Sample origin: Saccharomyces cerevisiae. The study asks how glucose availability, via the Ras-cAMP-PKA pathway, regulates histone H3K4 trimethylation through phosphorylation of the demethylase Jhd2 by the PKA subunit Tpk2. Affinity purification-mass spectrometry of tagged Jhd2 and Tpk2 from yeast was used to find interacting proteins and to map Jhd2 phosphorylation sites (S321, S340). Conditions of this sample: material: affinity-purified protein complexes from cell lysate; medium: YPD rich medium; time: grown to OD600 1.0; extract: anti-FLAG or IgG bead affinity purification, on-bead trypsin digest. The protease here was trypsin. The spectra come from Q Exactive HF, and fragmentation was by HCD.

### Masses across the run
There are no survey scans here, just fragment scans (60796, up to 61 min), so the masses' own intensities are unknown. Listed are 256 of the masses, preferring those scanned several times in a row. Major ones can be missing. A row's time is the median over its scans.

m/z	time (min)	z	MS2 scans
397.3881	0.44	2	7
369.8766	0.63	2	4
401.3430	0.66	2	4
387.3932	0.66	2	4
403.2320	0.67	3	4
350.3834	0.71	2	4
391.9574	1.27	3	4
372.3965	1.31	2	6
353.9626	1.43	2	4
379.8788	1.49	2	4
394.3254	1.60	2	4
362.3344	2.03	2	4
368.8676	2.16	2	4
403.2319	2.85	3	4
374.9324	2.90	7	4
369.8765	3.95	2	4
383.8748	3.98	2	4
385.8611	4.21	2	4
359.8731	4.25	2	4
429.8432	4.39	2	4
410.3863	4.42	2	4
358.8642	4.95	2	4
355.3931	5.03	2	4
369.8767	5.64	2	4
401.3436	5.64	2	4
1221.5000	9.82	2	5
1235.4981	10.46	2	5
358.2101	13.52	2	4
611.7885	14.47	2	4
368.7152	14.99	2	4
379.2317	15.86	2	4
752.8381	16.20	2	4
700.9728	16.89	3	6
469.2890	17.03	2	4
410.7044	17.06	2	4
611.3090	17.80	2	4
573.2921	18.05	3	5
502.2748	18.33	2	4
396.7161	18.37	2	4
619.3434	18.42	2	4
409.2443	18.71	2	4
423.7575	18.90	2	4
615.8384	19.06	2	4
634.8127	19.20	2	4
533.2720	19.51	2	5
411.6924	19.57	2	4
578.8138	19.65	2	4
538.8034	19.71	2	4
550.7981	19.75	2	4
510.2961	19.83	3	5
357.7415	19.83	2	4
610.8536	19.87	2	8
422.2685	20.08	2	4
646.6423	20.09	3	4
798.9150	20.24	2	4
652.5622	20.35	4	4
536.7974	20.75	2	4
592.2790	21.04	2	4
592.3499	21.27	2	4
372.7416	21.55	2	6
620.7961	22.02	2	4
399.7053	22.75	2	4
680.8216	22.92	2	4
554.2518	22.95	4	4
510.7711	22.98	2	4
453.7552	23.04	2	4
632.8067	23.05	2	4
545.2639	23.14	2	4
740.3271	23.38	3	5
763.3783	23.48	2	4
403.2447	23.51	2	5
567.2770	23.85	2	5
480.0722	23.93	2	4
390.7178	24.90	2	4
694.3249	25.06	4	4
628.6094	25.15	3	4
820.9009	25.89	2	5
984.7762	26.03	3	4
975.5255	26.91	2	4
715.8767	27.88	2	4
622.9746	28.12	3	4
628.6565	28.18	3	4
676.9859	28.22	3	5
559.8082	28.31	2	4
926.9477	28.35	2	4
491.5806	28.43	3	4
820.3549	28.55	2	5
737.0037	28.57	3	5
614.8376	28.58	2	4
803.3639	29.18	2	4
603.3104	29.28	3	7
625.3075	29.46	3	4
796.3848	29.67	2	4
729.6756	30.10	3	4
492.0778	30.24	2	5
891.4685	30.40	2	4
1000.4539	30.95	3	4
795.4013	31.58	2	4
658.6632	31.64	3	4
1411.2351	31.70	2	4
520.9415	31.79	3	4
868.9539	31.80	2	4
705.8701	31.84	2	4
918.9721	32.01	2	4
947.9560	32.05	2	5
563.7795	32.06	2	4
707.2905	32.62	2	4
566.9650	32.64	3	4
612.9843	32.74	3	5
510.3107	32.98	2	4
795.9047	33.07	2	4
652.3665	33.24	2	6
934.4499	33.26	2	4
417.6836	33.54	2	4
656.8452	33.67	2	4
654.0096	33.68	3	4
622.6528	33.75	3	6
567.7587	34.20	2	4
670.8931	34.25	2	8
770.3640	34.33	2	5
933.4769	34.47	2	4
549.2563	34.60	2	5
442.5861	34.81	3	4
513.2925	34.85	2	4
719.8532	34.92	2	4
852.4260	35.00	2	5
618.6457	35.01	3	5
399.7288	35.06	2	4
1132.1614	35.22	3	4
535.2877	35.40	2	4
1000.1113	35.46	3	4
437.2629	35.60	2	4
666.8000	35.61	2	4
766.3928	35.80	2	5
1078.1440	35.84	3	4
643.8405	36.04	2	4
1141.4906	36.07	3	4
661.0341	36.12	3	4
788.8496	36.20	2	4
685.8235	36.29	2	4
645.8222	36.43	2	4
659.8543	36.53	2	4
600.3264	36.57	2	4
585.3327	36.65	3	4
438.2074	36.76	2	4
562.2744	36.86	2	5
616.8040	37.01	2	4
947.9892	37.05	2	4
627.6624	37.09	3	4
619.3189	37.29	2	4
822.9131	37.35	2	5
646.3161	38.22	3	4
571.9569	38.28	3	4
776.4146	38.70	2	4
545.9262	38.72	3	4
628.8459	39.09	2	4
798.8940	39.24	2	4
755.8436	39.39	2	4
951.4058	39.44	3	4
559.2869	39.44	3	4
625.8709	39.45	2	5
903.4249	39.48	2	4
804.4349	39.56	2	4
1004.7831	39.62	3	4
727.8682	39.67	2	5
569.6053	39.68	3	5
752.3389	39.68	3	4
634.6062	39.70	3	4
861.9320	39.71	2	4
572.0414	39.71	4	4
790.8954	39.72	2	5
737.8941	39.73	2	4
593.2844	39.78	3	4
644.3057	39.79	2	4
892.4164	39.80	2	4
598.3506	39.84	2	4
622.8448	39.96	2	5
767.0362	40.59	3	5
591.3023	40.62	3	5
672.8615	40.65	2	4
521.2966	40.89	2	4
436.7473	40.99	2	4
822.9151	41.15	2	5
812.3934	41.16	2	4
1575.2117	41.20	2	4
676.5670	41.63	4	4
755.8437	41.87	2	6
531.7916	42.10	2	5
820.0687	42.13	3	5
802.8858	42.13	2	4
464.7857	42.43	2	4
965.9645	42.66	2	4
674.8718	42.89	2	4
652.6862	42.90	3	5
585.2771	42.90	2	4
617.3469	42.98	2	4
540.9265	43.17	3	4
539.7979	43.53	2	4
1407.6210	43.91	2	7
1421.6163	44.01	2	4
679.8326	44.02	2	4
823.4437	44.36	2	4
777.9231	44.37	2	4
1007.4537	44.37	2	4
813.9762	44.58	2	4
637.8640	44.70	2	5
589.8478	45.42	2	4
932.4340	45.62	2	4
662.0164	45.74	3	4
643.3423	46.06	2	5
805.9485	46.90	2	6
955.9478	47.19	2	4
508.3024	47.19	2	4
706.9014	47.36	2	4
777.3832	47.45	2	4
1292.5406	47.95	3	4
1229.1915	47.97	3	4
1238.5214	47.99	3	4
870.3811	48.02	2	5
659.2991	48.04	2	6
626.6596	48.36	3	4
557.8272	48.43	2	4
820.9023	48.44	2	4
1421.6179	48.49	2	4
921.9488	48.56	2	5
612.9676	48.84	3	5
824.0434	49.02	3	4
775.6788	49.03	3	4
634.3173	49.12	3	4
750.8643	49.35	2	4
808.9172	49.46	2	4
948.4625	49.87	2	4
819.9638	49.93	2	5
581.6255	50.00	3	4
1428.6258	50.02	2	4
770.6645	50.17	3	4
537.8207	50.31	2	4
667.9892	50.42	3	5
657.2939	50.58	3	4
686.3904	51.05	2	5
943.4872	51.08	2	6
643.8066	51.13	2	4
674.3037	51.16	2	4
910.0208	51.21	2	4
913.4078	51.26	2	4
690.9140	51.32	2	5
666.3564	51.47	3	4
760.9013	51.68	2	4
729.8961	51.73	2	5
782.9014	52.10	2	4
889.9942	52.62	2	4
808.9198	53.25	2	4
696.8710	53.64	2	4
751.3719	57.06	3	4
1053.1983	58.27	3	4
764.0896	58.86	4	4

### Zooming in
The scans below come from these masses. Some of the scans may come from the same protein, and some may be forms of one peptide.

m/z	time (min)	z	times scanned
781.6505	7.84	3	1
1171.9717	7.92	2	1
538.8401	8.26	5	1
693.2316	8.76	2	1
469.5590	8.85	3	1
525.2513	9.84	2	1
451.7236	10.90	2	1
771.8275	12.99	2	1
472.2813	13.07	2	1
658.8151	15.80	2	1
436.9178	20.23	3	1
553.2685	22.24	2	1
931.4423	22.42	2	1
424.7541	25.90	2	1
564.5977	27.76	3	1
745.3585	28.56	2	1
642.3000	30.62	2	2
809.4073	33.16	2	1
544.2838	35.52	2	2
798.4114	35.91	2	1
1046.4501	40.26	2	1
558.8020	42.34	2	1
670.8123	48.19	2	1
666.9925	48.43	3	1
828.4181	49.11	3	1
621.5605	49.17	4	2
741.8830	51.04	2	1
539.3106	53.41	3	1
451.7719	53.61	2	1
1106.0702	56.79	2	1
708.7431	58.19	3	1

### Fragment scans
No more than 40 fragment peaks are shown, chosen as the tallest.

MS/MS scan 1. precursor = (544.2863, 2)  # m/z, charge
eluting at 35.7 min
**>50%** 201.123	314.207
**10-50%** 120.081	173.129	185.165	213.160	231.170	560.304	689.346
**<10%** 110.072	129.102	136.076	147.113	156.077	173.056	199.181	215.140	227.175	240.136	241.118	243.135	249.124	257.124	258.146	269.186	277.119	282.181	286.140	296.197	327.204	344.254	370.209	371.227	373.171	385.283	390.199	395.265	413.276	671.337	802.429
Possible sequences:
1. N[+0.9840]GLLEGLNEK (good, 90%)
Assignments:
y1-H2O: 129.102
y1: 147.113
b2: 173.056
a3: 258.146
b3: 286.140
y3-NH3: 373.171
y3: 390.199
y5: 560.304
y6-H2O: 671.337
y6: 689.346
y7: 802.429

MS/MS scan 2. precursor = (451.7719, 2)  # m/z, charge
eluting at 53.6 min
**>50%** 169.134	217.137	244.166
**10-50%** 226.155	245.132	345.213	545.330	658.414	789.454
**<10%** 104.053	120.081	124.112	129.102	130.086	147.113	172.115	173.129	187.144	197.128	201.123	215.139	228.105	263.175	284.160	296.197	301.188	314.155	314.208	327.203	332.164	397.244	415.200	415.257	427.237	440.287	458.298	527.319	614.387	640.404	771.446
Possible sequences:
1. LMISLTPK (firm, 99%)
Assignments:
Imm-M: 104.053
y1-H2O: 129.102
y1-NH3: 130.086
y1: 147.113
internal IS-CO: 173.129
internal LT-CO: 187.144
internal LT-H2O: 197.128
internal IS: 201.123
internal LT: 215.139
a2: 217.137
y2-H2O: 226.155
y2: 244.166
b2: 245.132
internal ISL-H2O: 296.197
internal MIS-H2O: 314.155
internal ISL: 314.208
y3-H2O: 327.203
internal MIS: 332.164
y3: 345.213
internal ISLT: 415.257
b4-H2O: 427.237
y4-H2O: 440.287
y4: 458.298
y5-H2O: 527.319
y5: 545.330
y6-H2O: 640.404
y6: 658.414
y7-H2O: 771.446
y7: 789.454

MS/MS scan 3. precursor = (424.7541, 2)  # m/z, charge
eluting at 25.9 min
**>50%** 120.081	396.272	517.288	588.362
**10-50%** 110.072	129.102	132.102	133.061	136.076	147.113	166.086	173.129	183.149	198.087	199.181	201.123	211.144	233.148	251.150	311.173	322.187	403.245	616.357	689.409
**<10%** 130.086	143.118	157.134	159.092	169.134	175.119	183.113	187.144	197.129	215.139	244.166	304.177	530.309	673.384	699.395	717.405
Possible sequences:
1. RFVNVTL (firm, 98%)
Assignments:
Imm-F: 120.081
y1: 132.102
y2-H2O: 215.139
y2: 233.148
b2: 304.177
b3: 403.245
b4: 517.288
a5: 588.362
b5: 616.357
a6: 689.409
b6-H2O: 699.395
b6: 717.405

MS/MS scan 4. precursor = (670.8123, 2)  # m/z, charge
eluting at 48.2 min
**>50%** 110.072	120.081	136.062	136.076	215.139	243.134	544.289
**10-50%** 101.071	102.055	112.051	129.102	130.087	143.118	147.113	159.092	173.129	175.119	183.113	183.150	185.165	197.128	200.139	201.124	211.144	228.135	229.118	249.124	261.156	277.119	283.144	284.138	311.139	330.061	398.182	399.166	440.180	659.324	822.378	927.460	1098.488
Possible sequences:
1. IEFEYDPWNK (firm, 99%)
Assignments:
Imm-E: 102.055
Imm-F: 120.081
y1-H2O: 129.102
y1-NH3: 130.087
Imm-Y: 136.076
y1: 147.113
Imm-W: 159.092
a2: 215.139
b2: 243.134
internal EF-CO: 249.124
y2: 261.156
internal EF: 277.119
internal PW: 284.138
internal PWN: 398.182
internal DPW: 399.166
internal FEY: 440.180
y4: 544.289
y6: 822.378
y8: 1098.488

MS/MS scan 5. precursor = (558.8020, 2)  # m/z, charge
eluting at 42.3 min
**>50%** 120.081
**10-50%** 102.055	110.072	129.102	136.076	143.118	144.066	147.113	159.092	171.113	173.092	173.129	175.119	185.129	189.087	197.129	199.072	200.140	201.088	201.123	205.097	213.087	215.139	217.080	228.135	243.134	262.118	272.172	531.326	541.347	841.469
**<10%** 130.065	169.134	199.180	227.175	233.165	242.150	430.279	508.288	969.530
Possible sequences:
1. FGAGGWGLVPR (firm, 99%)
Assignments:
Imm-F: 120.081
Imm-W: 159.092
y1: 175.119
b2: 205.097
y2: 272.172
y5: 541.347
y8: 841.469
y10: 969.530

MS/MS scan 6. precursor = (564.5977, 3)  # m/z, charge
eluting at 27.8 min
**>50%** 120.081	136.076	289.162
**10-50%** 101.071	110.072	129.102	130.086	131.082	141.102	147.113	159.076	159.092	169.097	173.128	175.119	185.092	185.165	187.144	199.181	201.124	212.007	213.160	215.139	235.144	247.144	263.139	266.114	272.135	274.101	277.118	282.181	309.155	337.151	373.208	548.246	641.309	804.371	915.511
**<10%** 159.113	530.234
Possible sequences:
1. EGPAFSADLYMHPEK (good, 90%)
Assignments:
Imm-H: 110.072
Imm-F: 120.081
y1-H2O: 129.102
y1-NH3: 130.086
Imm-Y: 136.076
y1: 147.113
a2: 159.076
b3-H2O: 266.114
internal SAD: 274.101
b4-H2O: 337.151
y3: 373.208
y5: 641.309
y6: 804.371

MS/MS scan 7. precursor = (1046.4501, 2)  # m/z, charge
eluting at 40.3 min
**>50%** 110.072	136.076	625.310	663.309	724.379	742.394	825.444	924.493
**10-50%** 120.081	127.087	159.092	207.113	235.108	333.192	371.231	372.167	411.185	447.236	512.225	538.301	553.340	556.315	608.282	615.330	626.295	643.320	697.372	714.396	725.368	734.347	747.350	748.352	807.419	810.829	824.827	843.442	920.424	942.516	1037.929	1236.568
Possible sequences:
1. SFYTNNETSQWASENWK (good, 90%)
Assignments:
Imm-F: 120.081
Imm-Y: 136.076
Imm-W: 159.092
a2: 207.113
b2: 235.108
y2: 333.192
y3: 447.236
y5: 663.309
y6: 734.347
y7: 920.424
y10: 1236.568

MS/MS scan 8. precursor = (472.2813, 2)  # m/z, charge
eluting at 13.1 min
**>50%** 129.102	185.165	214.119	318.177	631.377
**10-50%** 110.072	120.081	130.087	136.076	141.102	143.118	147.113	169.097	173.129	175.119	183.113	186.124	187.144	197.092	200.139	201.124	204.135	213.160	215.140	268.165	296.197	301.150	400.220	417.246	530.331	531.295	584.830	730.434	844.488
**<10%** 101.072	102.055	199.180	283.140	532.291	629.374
Possible sequences:
1. VNVTLVNGK (firm, 99%)
Assignments:
y1-H2O: 129.102
y1-NH3: 130.087
y1: 147.113
internal VT-CO: 173.129
internal VT-H2O: 183.113
internal LV-CO: 185.165
a2: 186.124
internal TL-CO: 187.144
b2-NH3: 197.092
internal VT: 201.124
y2: 204.135
internal LV: 213.160
b2: 214.119
internal TL: 215.140
y3-NH3: 301.150
y3: 318.177
y4-NH3: 400.220
y4: 417.246
y5: 530.331
y6: 631.377
y8: 844.488

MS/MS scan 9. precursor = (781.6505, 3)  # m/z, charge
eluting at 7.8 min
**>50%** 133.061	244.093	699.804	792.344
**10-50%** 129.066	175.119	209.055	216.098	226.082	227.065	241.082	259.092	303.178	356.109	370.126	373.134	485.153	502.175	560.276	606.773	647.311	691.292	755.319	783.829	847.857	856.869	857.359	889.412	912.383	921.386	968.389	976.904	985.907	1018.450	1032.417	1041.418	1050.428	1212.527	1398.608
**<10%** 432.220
Possible sequences:
1. DQEEEEGQGEGHENQSQEQR (firm, 99%)
Assignments:
y1: 175.119
a2: 216.098
b2-H2O: 226.082
b2-NH3: 227.065
internal EE-H2O: 241.082
b2: 244.093
internal EE: 259.092
y2: 303.178
b3-NH3: 356.109
b3: 373.134
y3: 432.220
b4-NH3: 485.153
b4: 502.175
y4: 560.276
y10++: 606.773
y5: 647.311
y12-NH3++: 691.292
y12++: 699.804
y13-NH3++: 755.319
y14-NH3++: 783.829
y14++: 792.344
y15-H2O++: 847.857
y15++: 856.869
y7: 889.412
y16-H2O++: 912.383
y16++: 921.386
y17-H2O++: 976.904
y17++: 985.907
y8: 1018.450
y18-H2O++: 1041.418
y18++: 1050.428
y10: 1212.527
y12: 1398.608

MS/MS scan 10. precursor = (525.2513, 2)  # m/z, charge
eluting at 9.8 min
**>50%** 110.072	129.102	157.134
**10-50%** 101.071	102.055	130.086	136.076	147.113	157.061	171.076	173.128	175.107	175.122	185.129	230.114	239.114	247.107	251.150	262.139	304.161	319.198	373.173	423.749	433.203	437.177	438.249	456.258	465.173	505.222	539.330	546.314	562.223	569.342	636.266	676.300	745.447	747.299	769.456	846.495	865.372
Possible sequences:
1. ALTQMDQDK (firm, 99%)
Assignments:
Imm-Q: 101.071
y1-H2O: 129.102
y1-NH3: 130.086
y1: 147.113
a2: 157.134
b2: 185.129
y2: 262.139
y3-NH3: 373.173
y4: 505.222
y5: 636.266
y6-NH3: 747.299
y7: 865.372

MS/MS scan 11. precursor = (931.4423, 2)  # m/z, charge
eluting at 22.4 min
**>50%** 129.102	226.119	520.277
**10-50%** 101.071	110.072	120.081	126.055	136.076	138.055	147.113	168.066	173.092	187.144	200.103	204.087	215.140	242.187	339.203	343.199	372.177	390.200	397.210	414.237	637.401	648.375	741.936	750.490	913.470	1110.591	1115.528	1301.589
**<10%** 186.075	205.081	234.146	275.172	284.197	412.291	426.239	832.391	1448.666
Possible sequences:
1. TLQAFGESESTTNVYSK (firm, 99%)
Assignments:
Imm-Q: 101.071
Imm-F: 120.081
y1-H2O: 129.102
Imm-Y: 136.076
y1: 147.113
a2: 187.144
b2: 215.140
y2: 234.146
b3: 343.199
y3: 397.210
b4: 414.237
y10: 1115.528
y12: 1301.589
y13: 1448.666

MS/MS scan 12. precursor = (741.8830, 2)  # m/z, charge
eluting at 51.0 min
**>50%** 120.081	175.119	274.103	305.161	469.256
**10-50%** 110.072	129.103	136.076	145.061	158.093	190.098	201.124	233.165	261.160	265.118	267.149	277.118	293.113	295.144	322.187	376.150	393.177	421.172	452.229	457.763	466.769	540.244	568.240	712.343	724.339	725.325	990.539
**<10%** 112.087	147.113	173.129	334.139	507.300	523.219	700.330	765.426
Possible sequences:
1. YELSPQAVSSFVR (tentative, 55%)
Assignments:
Imm-R-NH3: 112.087
Imm-F: 120.081
Imm-Y: 136.076
y1-NH3: 158.093
y1: 175.119
a2: 265.118
b2: 293.113
b6-H2O: 700.330
y7: 765.426
y9: 990.539

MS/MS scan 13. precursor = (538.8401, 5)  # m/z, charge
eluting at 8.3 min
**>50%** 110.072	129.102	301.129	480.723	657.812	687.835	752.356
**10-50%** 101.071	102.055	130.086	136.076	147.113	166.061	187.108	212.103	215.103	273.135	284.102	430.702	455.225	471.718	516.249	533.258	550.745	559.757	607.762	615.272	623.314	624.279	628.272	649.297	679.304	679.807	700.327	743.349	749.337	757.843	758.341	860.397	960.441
Possible sequences:
1. KDFHNENTNNTQESAPNTDDRDK (good, 90%)
Assignments:
Imm-Q: 101.071
Imm-E: 102.055
Imm-H: 110.072
y1-H2O: 129.102
y1-NH3: 130.086
y1: 147.113
y8-H2O++: 471.718
y8++: 480.723
b9++: 550.745
y10++: 559.757
b10++: 607.762
y11-H2O++: 615.272
y11++: 624.279
y12-H2O++: 679.304
y12-H2O++ iso1: 679.807
y6: 749.337
y8: 960.441

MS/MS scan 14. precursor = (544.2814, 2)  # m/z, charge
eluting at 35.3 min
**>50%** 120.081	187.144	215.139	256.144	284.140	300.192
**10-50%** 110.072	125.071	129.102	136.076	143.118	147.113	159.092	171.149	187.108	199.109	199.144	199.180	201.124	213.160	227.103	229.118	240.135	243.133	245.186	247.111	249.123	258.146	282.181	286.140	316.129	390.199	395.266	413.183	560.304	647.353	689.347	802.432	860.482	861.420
The same precursor as scan 1 and at about the same time. Shared peaks include scan 1's b3, y1, y3, y5, y6 and y7.
Possible sequences:
1. N[+0.9840]GLLEGLNEK (good, 85%)
Assignments:
y1-H2O: 129.102
y1: 147.113
a3: 258.146
b3: 286.140
y3: 390.199
y5: 560.304
y6: 689.347
y7: 802.432

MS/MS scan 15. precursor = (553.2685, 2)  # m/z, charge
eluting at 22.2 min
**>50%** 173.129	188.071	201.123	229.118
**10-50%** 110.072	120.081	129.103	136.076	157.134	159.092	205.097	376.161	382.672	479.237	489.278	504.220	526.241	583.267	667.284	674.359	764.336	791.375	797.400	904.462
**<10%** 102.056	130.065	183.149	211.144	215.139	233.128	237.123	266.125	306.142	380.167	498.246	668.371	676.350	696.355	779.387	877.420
Possible sequences:
1. VELPYGAHGY (firm, 99%)
Assignments:
Imm-E: 102.056
Imm-H: 110.072
Imm-Y: 136.076
internal LP-CO: 183.149
a2: 201.123
internal LP: 211.144
b2: 229.118
internal GAH: 266.125
y3: 376.161
y7++: 382.672
y5: 504.220
internal PYGAH: 526.241
y6: 667.284
y7: 764.336
y8: 877.420

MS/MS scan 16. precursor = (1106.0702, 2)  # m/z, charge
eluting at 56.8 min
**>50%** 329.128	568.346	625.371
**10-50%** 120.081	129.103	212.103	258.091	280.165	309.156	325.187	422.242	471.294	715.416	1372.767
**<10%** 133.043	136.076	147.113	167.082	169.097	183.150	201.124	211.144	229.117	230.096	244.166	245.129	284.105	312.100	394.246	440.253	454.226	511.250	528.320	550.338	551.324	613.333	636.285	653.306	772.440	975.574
Possible sequences:
1. C[+57.0215]PAPNLE[+57.0215]GGPSVFIFPPNIK (tentative, 40%)
Assignments:
Imm-F: 120.081
y1-H2O: 129.103
a1: 133.043
y1: 147.113
internal PA: 169.097
internal PN: 212.103
a2: 230.096
internal FP: 245.129
b2: 258.091
internal PPN: 309.156
internal PNL: 325.187
b3: 329.128
internal PPNI: 422.242
y4: 471.294
internal PNLE[+57.0215]: 511.250
y5-NH3: 551.324
y5: 568.346
b6-NH3: 636.285
b6: 653.306
y6: 715.416
y8: 975.574
y13: 1372.767

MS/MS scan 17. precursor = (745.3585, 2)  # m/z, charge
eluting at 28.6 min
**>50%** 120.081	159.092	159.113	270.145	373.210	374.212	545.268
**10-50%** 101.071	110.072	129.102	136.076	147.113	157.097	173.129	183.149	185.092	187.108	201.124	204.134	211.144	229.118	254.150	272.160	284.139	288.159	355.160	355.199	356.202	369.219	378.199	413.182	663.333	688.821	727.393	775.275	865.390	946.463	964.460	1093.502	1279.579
Possible sequences:
1. LPWEVSDGEVSSGK (firm, 99%)
Assignments:
y1-H2O: 129.102
y1: 147.113
Imm-W: 159.092
a2: 183.149
y2-NH3: 187.108
y2: 204.134
b2: 211.144
y4: 378.199
internal PWE: 413.182
y7: 663.333
y13++: 688.821
y9: 865.390
y10: 964.460
y11: 1093.502
y12: 1279.579

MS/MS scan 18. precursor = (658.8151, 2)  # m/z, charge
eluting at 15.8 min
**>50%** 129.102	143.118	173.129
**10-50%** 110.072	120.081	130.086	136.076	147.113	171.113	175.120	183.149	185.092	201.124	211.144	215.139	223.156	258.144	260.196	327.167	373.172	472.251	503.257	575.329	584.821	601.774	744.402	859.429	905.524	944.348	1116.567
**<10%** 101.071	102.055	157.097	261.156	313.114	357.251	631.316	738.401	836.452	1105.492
Possible sequences:
1. NDNHSDFNLLK (good, 85%)
Assignments:
Imm-H: 110.072
Imm-F: 120.081
y1-H2O: 129.102
y1-NH3: 130.086
y1: 147.113
y2: 260.196
y7: 836.452
b8: 944.348

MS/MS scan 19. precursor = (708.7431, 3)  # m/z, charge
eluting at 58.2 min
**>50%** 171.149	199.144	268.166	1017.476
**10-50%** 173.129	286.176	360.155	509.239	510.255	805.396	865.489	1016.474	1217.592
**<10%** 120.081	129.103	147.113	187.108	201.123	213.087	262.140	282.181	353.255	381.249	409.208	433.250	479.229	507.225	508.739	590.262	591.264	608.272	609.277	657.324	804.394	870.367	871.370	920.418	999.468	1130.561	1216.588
Possible sequences: unknown

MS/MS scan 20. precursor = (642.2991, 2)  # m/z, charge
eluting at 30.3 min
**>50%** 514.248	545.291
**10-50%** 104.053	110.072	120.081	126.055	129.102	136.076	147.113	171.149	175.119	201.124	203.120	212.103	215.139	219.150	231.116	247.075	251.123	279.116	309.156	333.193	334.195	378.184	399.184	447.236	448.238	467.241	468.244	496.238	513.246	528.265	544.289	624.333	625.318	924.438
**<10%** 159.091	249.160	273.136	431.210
Possible sequences:
1. MDIEQLEYSR (tentative, 40%)
Assignments:
Imm-M: 104.053
Imm-Y: 136.076
y1: 175.119
b2: 247.075
y7: 924.438

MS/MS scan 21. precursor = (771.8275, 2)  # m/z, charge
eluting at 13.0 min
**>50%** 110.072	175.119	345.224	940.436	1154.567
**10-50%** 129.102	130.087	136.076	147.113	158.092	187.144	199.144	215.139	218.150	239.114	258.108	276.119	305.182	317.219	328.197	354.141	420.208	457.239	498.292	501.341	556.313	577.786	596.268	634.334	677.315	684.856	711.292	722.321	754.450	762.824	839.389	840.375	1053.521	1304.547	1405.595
Possible sequences:
1. HTDYWYEQDSAK (firm, 99%)
Assignments:
Imm-H: 110.072
y1-H2O: 129.102
y1-NH3: 130.087
Imm-Y: 136.076
y1: 147.113
y2: 218.150
b2: 239.114
y3: 305.182
b3: 354.141
y4: 420.208
y6: 677.315
p-H2O++: 762.824
y7: 840.375
y10: 1304.547
y11: 1405.595

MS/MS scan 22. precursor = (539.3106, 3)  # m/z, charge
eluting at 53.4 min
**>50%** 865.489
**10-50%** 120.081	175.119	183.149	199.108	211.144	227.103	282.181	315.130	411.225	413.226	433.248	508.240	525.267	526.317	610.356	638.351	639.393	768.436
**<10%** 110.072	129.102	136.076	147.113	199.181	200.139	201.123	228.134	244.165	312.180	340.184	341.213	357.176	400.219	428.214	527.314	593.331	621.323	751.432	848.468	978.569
Possible sequences:
1. PLAENILPEIITHR (firm, 99%)
Assignments:
Imm-H: 110.072
y1: 175.119
a2: 183.149
internal PE-CO: 199.108
internal NI-CO: 200.139
b2: 211.144
internal PE: 227.103
internal NI: 228.134
b3: 282.181
y2: 312.180
internal AEN: 315.130
internal LPE: 340.184
internal ENI: 357.176
b4: 411.225
y3: 413.226
internal LAEN: 428.214
y7++: 433.248
b5-NH3: 508.240
b5: 525.267
a6: 610.356
b6-NH3: 621.323
b6: 638.351
y5: 639.393
b7: 751.432
y6: 768.436
y7-NH3: 848.468
y7: 865.489
y8: 978.569

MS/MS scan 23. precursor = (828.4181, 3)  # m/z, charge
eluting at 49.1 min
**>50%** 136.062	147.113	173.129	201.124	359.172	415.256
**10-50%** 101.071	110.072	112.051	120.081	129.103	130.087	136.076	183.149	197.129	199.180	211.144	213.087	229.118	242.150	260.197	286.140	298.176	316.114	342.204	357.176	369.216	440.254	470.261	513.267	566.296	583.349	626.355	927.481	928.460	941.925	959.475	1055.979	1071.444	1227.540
Possible sequences:
1. SLLDHHYRPDMTTEEGLDLLK (good, 85%)
Assignments:
Imm-H: 110.072
y1-H2O: 129.103
y1-NH3: 130.087
Imm-Y: 136.076
y1: 147.113
a2: 173.129
b2: 201.124
y2: 260.197
internal GLD: 286.140
internal EEG: 316.114
internal LLD: 342.204
b5: 566.296
b16++: 941.925
y16++: 959.475
b18++: 1055.979

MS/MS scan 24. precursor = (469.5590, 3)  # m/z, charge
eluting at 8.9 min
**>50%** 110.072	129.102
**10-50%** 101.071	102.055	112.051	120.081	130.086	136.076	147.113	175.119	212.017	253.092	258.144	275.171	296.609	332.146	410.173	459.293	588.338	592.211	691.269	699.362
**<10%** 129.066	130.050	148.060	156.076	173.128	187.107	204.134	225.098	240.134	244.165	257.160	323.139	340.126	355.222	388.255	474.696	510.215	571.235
Possible sequences:
1. SDHHDVQEALQK (firm, 99%)
Assignments:
Imm-Q: 101.071
Imm-E: 102.055
Imm-H: 110.072
y1-H2O: 129.102
y1-NH3: 130.086
y1: 147.113
internal DH-CO: 225.098
internal DH: 253.092
y2-H2O: 257.160
y2-NH3: 258.144
y2: 275.171
b5++: 296.609
b3: 340.126
y3: 388.255
b7++: 410.173
y4: 459.293
b8++: 474.696
b9++: 510.215
y5: 588.338
b5: 592.211
y6-NH3: 699.362

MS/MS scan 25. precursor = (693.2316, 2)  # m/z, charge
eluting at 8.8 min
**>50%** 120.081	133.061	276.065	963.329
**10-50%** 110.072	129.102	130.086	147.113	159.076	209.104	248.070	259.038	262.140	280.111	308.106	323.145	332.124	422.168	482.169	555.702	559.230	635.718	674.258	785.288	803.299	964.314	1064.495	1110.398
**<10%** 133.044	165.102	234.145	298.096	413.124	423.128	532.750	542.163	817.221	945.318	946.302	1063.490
Possible sequences:
1. DC[+57.0215]FC[+57.0215]EDHC[+57.0215]DK (firm, 99%)
Assignments:
Imm-H: 110.072
Imm-F: 120.081
y1-H2O: 129.102
y1-NH3: 130.086
Imm-C(cam): 133.044
y1: 147.113
a2: 248.070
y2: 262.140
b2: 276.065
internal C[+57.0215]F-CO: 280.111
internal HC[+57.0215]: 298.096
internal C[+57.0215]F: 308.106
internal DHC[+57.0215]: 413.124
y3: 422.168
y7++: 482.169
internal C[+57.0215]EDH: 542.163
y8++: 555.702
y4: 559.230
y9++: 635.718
y5: 674.258
y6-H2O: 785.288
y6: 803.299
y7-H2O: 945.318
y7-NH3: 946.302
y7: 963.329
y8: 1110.398

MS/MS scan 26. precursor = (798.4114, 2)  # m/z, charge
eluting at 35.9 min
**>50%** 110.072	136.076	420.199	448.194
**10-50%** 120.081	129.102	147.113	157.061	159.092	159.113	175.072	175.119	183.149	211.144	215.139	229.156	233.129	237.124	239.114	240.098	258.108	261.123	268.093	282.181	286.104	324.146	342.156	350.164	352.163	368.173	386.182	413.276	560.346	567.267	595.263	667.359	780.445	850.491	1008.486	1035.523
Possible sequences:
1. YPITLSTDATSADLK (tentative, 40%)
Assignments:
y1-H2O: 129.102
Imm-Y: 136.076
y1: 147.113
a2: 233.129
b2: 261.123
y10: 1008.486

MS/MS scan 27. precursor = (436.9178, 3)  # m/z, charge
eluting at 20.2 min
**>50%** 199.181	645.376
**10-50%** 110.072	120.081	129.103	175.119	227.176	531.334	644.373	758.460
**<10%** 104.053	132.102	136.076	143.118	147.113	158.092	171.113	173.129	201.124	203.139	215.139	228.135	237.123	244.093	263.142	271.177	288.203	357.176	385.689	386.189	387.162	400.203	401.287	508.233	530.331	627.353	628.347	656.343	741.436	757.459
Possible sequences:
1. RDDIHTLLLGR (tentative, 60%)
Assignments:
Imm-H: 110.072
y1-NH3: 158.092
y1: 175.119
b3: 387.162

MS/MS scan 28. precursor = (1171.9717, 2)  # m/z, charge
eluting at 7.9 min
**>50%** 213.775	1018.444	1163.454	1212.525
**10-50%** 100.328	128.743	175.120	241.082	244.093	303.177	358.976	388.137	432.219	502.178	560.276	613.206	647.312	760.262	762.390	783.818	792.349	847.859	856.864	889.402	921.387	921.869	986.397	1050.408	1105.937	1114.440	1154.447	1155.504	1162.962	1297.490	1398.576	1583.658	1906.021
Same neutral mass as scan 9, in a different charge state and at about the same time. Shared peaks include scan 9's y5, y7, y8, y10, y14++, y15++, y16++ and y18++.
Possible sequences:
1. DQEEEEGQGEGHENQSQEQR (firm, 99%)
Assignments:
y1: 175.120
b2: 244.093
y2: 303.177
internal EEE: 388.137
y3: 432.219
b4: 502.178
y4: 560.276
b5-H2O: 613.206
y5: 647.312
b6: 760.262
y14-NH3++: 783.818
y14++: 792.349
y15-H2O++: 847.859
y15++: 856.864
y7: 889.402
y16++: 921.387
y8: 1018.444
y18++: 1050.408
y19-NH3++: 1105.937
y19++: 1114.440
y9: 1155.504
p-H2O++: 1162.962
p-NH3++: 1163.454
y10: 1212.525
y12: 1398.576
y14: 1583.658

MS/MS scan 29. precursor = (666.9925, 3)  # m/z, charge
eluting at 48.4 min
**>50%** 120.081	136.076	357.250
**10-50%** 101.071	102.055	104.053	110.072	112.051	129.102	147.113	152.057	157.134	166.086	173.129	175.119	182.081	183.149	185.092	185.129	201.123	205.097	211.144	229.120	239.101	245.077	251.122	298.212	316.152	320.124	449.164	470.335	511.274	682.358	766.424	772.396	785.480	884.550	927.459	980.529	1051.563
Possible sequences:
1. MFDELPSQAQELVAQHR (fair, 80%)
Assignments:
Imm-Q: 101.071
Imm-E: 102.055
Imm-M: 104.053
Imm-H: 110.072
Imm-F: 120.081
y1: 175.119
a2: 251.122
y4: 511.274
y12++: 682.358
y8: 980.529
y9: 1051.563

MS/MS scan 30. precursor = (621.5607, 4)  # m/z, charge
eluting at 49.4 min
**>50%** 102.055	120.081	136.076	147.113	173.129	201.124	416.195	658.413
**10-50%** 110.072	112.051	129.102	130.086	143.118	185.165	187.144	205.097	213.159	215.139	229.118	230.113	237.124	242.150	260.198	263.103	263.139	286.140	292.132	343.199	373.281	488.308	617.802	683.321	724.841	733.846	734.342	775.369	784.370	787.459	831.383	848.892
The same neutral mass as scan 23, at another charge and at about the same time. Recurring here: that scan's b2, y1 and y2.
Possible sequences:
1. SLLDHHYRPDMTTEEGLDLLK (firm, 99%)
Assignments:
Imm-E: 102.055
Imm-H: 110.072
y1-H2O: 129.102
y1-NH3: 130.086
Imm-Y: 136.076
y1: 147.113
a2: 173.129
y3++: 187.144
b2: 201.124
internal LD: 229.118
y2: 260.198
internal GLD: 286.140
y3: 373.281
y4: 488.308
b10++: 617.802
y6: 658.413
b11++: 683.321
b12-H2O++: 724.841
b12++: 733.846
b12++ iso1: 734.342
b13-H2O++: 775.369
b13++: 784.370
y7: 787.459
b14++: 848.892

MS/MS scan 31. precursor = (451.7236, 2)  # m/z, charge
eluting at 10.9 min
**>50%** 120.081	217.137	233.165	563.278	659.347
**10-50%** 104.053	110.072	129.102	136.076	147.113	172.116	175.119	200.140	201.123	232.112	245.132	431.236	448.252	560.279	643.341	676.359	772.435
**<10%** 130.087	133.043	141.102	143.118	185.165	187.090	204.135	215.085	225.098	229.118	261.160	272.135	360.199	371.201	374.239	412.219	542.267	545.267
Possible sequences:
1. C[+57.0215]VGPDGIGK (fair, 80%)
Assignments:
y1-H2O: 129.102
y1-NH3: 130.087
a1: 133.043
y1: 147.113
y2: 204.135
a2: 232.112
y4: 374.239
y7: 643.341

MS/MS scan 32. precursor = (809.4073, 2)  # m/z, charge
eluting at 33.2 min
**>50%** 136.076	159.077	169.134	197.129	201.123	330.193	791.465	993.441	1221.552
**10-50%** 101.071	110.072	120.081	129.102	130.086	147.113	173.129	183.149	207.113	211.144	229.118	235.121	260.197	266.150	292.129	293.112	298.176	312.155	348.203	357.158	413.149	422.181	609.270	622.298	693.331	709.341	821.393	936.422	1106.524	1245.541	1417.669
Possible sequences:
1. RPDMTTEEGLDLLK (tentative, 60%)
Assignments:
y1-H2O: 129.102
y1-NH3: 130.086
y1: 147.113
y2: 260.197
b11: 1245.541

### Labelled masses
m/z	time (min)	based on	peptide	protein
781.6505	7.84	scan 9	DQEEEEGQGEGHENQSQEQR	CDC3
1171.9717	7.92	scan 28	DQEEEEGQGEGHENQSQEQR	CDC3
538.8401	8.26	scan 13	KDFHNENTNNTQESAPNTDDRDK	SEC16
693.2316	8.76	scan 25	DC[+57.0215]FC[+57.0215]EDHC[+57.0215]DK	RPB3
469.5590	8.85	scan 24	SDHHDVQEALQK	TRA1
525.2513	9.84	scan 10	ALTQMDQDK	RPB3
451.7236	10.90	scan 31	C[+57.0215]VGPDGIGK (uncertain)	CDC3, if the peptide is right
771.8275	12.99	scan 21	HTDYWYEQDSAK	RPB3
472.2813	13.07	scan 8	VNVTLVNGK	RPS30A
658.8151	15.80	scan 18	NDNHSDFNLLK	CDC3
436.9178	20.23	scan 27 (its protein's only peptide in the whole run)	RDDIHTLLLGR (uncertain)	LEA1, if the peptide is right (rests on one peptide)
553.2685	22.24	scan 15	VELPYGAHGY	PRE1
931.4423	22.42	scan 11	TLQAFGESESTTNVYSK	RPB3
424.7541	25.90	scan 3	RFVNVTL	RPS30A
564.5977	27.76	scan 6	EGPAFSADLYMHPEK	RSM24
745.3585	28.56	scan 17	LPWEVSDGEVSSGK	SEC16
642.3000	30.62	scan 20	MDIEQLEYSR (only a guess)	RPB3, if the peptide is right
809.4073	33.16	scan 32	RPDMTTEEGLDLLK (uncertain)	PRE1, if the peptide is right
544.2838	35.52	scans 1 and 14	N[+0.9840]GLLEGLNEK	UBP6
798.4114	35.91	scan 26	YPITLSTDATSADLK (only a guess)	UBP6, if the peptide is right
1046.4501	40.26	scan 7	SFYTNNETSQWASENWK	SEC16
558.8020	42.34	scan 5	FGAGGWGLVPR	MGM101
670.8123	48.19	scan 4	IEFEYDPWNK	RPB3
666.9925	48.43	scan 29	MFDELPSQAQELVAQHR (uncertain)	RSM24, if the peptide is right
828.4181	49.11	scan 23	SLLDHHYRPDMTTEEGLDLLK	PRE1
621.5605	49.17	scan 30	SLLDHHYRPDMTTEEGLDLLK	PRE1
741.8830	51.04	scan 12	YELSPQAVSSFVR (uncertain)	PRE1, if the peptide is right
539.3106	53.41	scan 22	PLAENILPEIITHR	SEC16
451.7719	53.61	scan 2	LMISLTPK	-
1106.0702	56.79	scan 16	C[+57.0215]PAPNLE[+57.0215]GGPSVFIFPPNIK (only a guess)	-
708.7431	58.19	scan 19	unassigned	-

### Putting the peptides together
- Scans 3 and 8: 2 peptides of Small ribosomal subunit protein eS30A (RPS30A, P0CX33). These scans cover residues 43-53 of its 63 residues.
- Scans 4, 10, 11, 21 and 25: 5 peptides of DNA-directed RNA polymerase II subunit RPB3 (RPB3, P16370). These scans cover residues 85-94, 100-116, 176-185, 188-199 and 261-269 of its 318 residues. Scan 20 may belong here too.
- Scans 7, 13, 17 and 22: 4 peptides of COPII coat assembly protein SEC16 (SEC16, P48415). These scans cover residues 325-347, 478-491, 953-966 and 1216-1232 of its 2195 residues.
- Scans 9, 18 and 28: 2 peptides of Cell division control protein 3 (CDC3, P32457). These scans cover residues 160-179 and 371-381 of its 520 residues. Scan 31 may belong here too.
- Scans 15, 23 and 30: 2 peptides of Proteasome subunit beta type-4 (PRE1, P22141). These scans cover residues 126-135 and 142-162 of its 198 residues. Scans 12 and 32 may belong here too.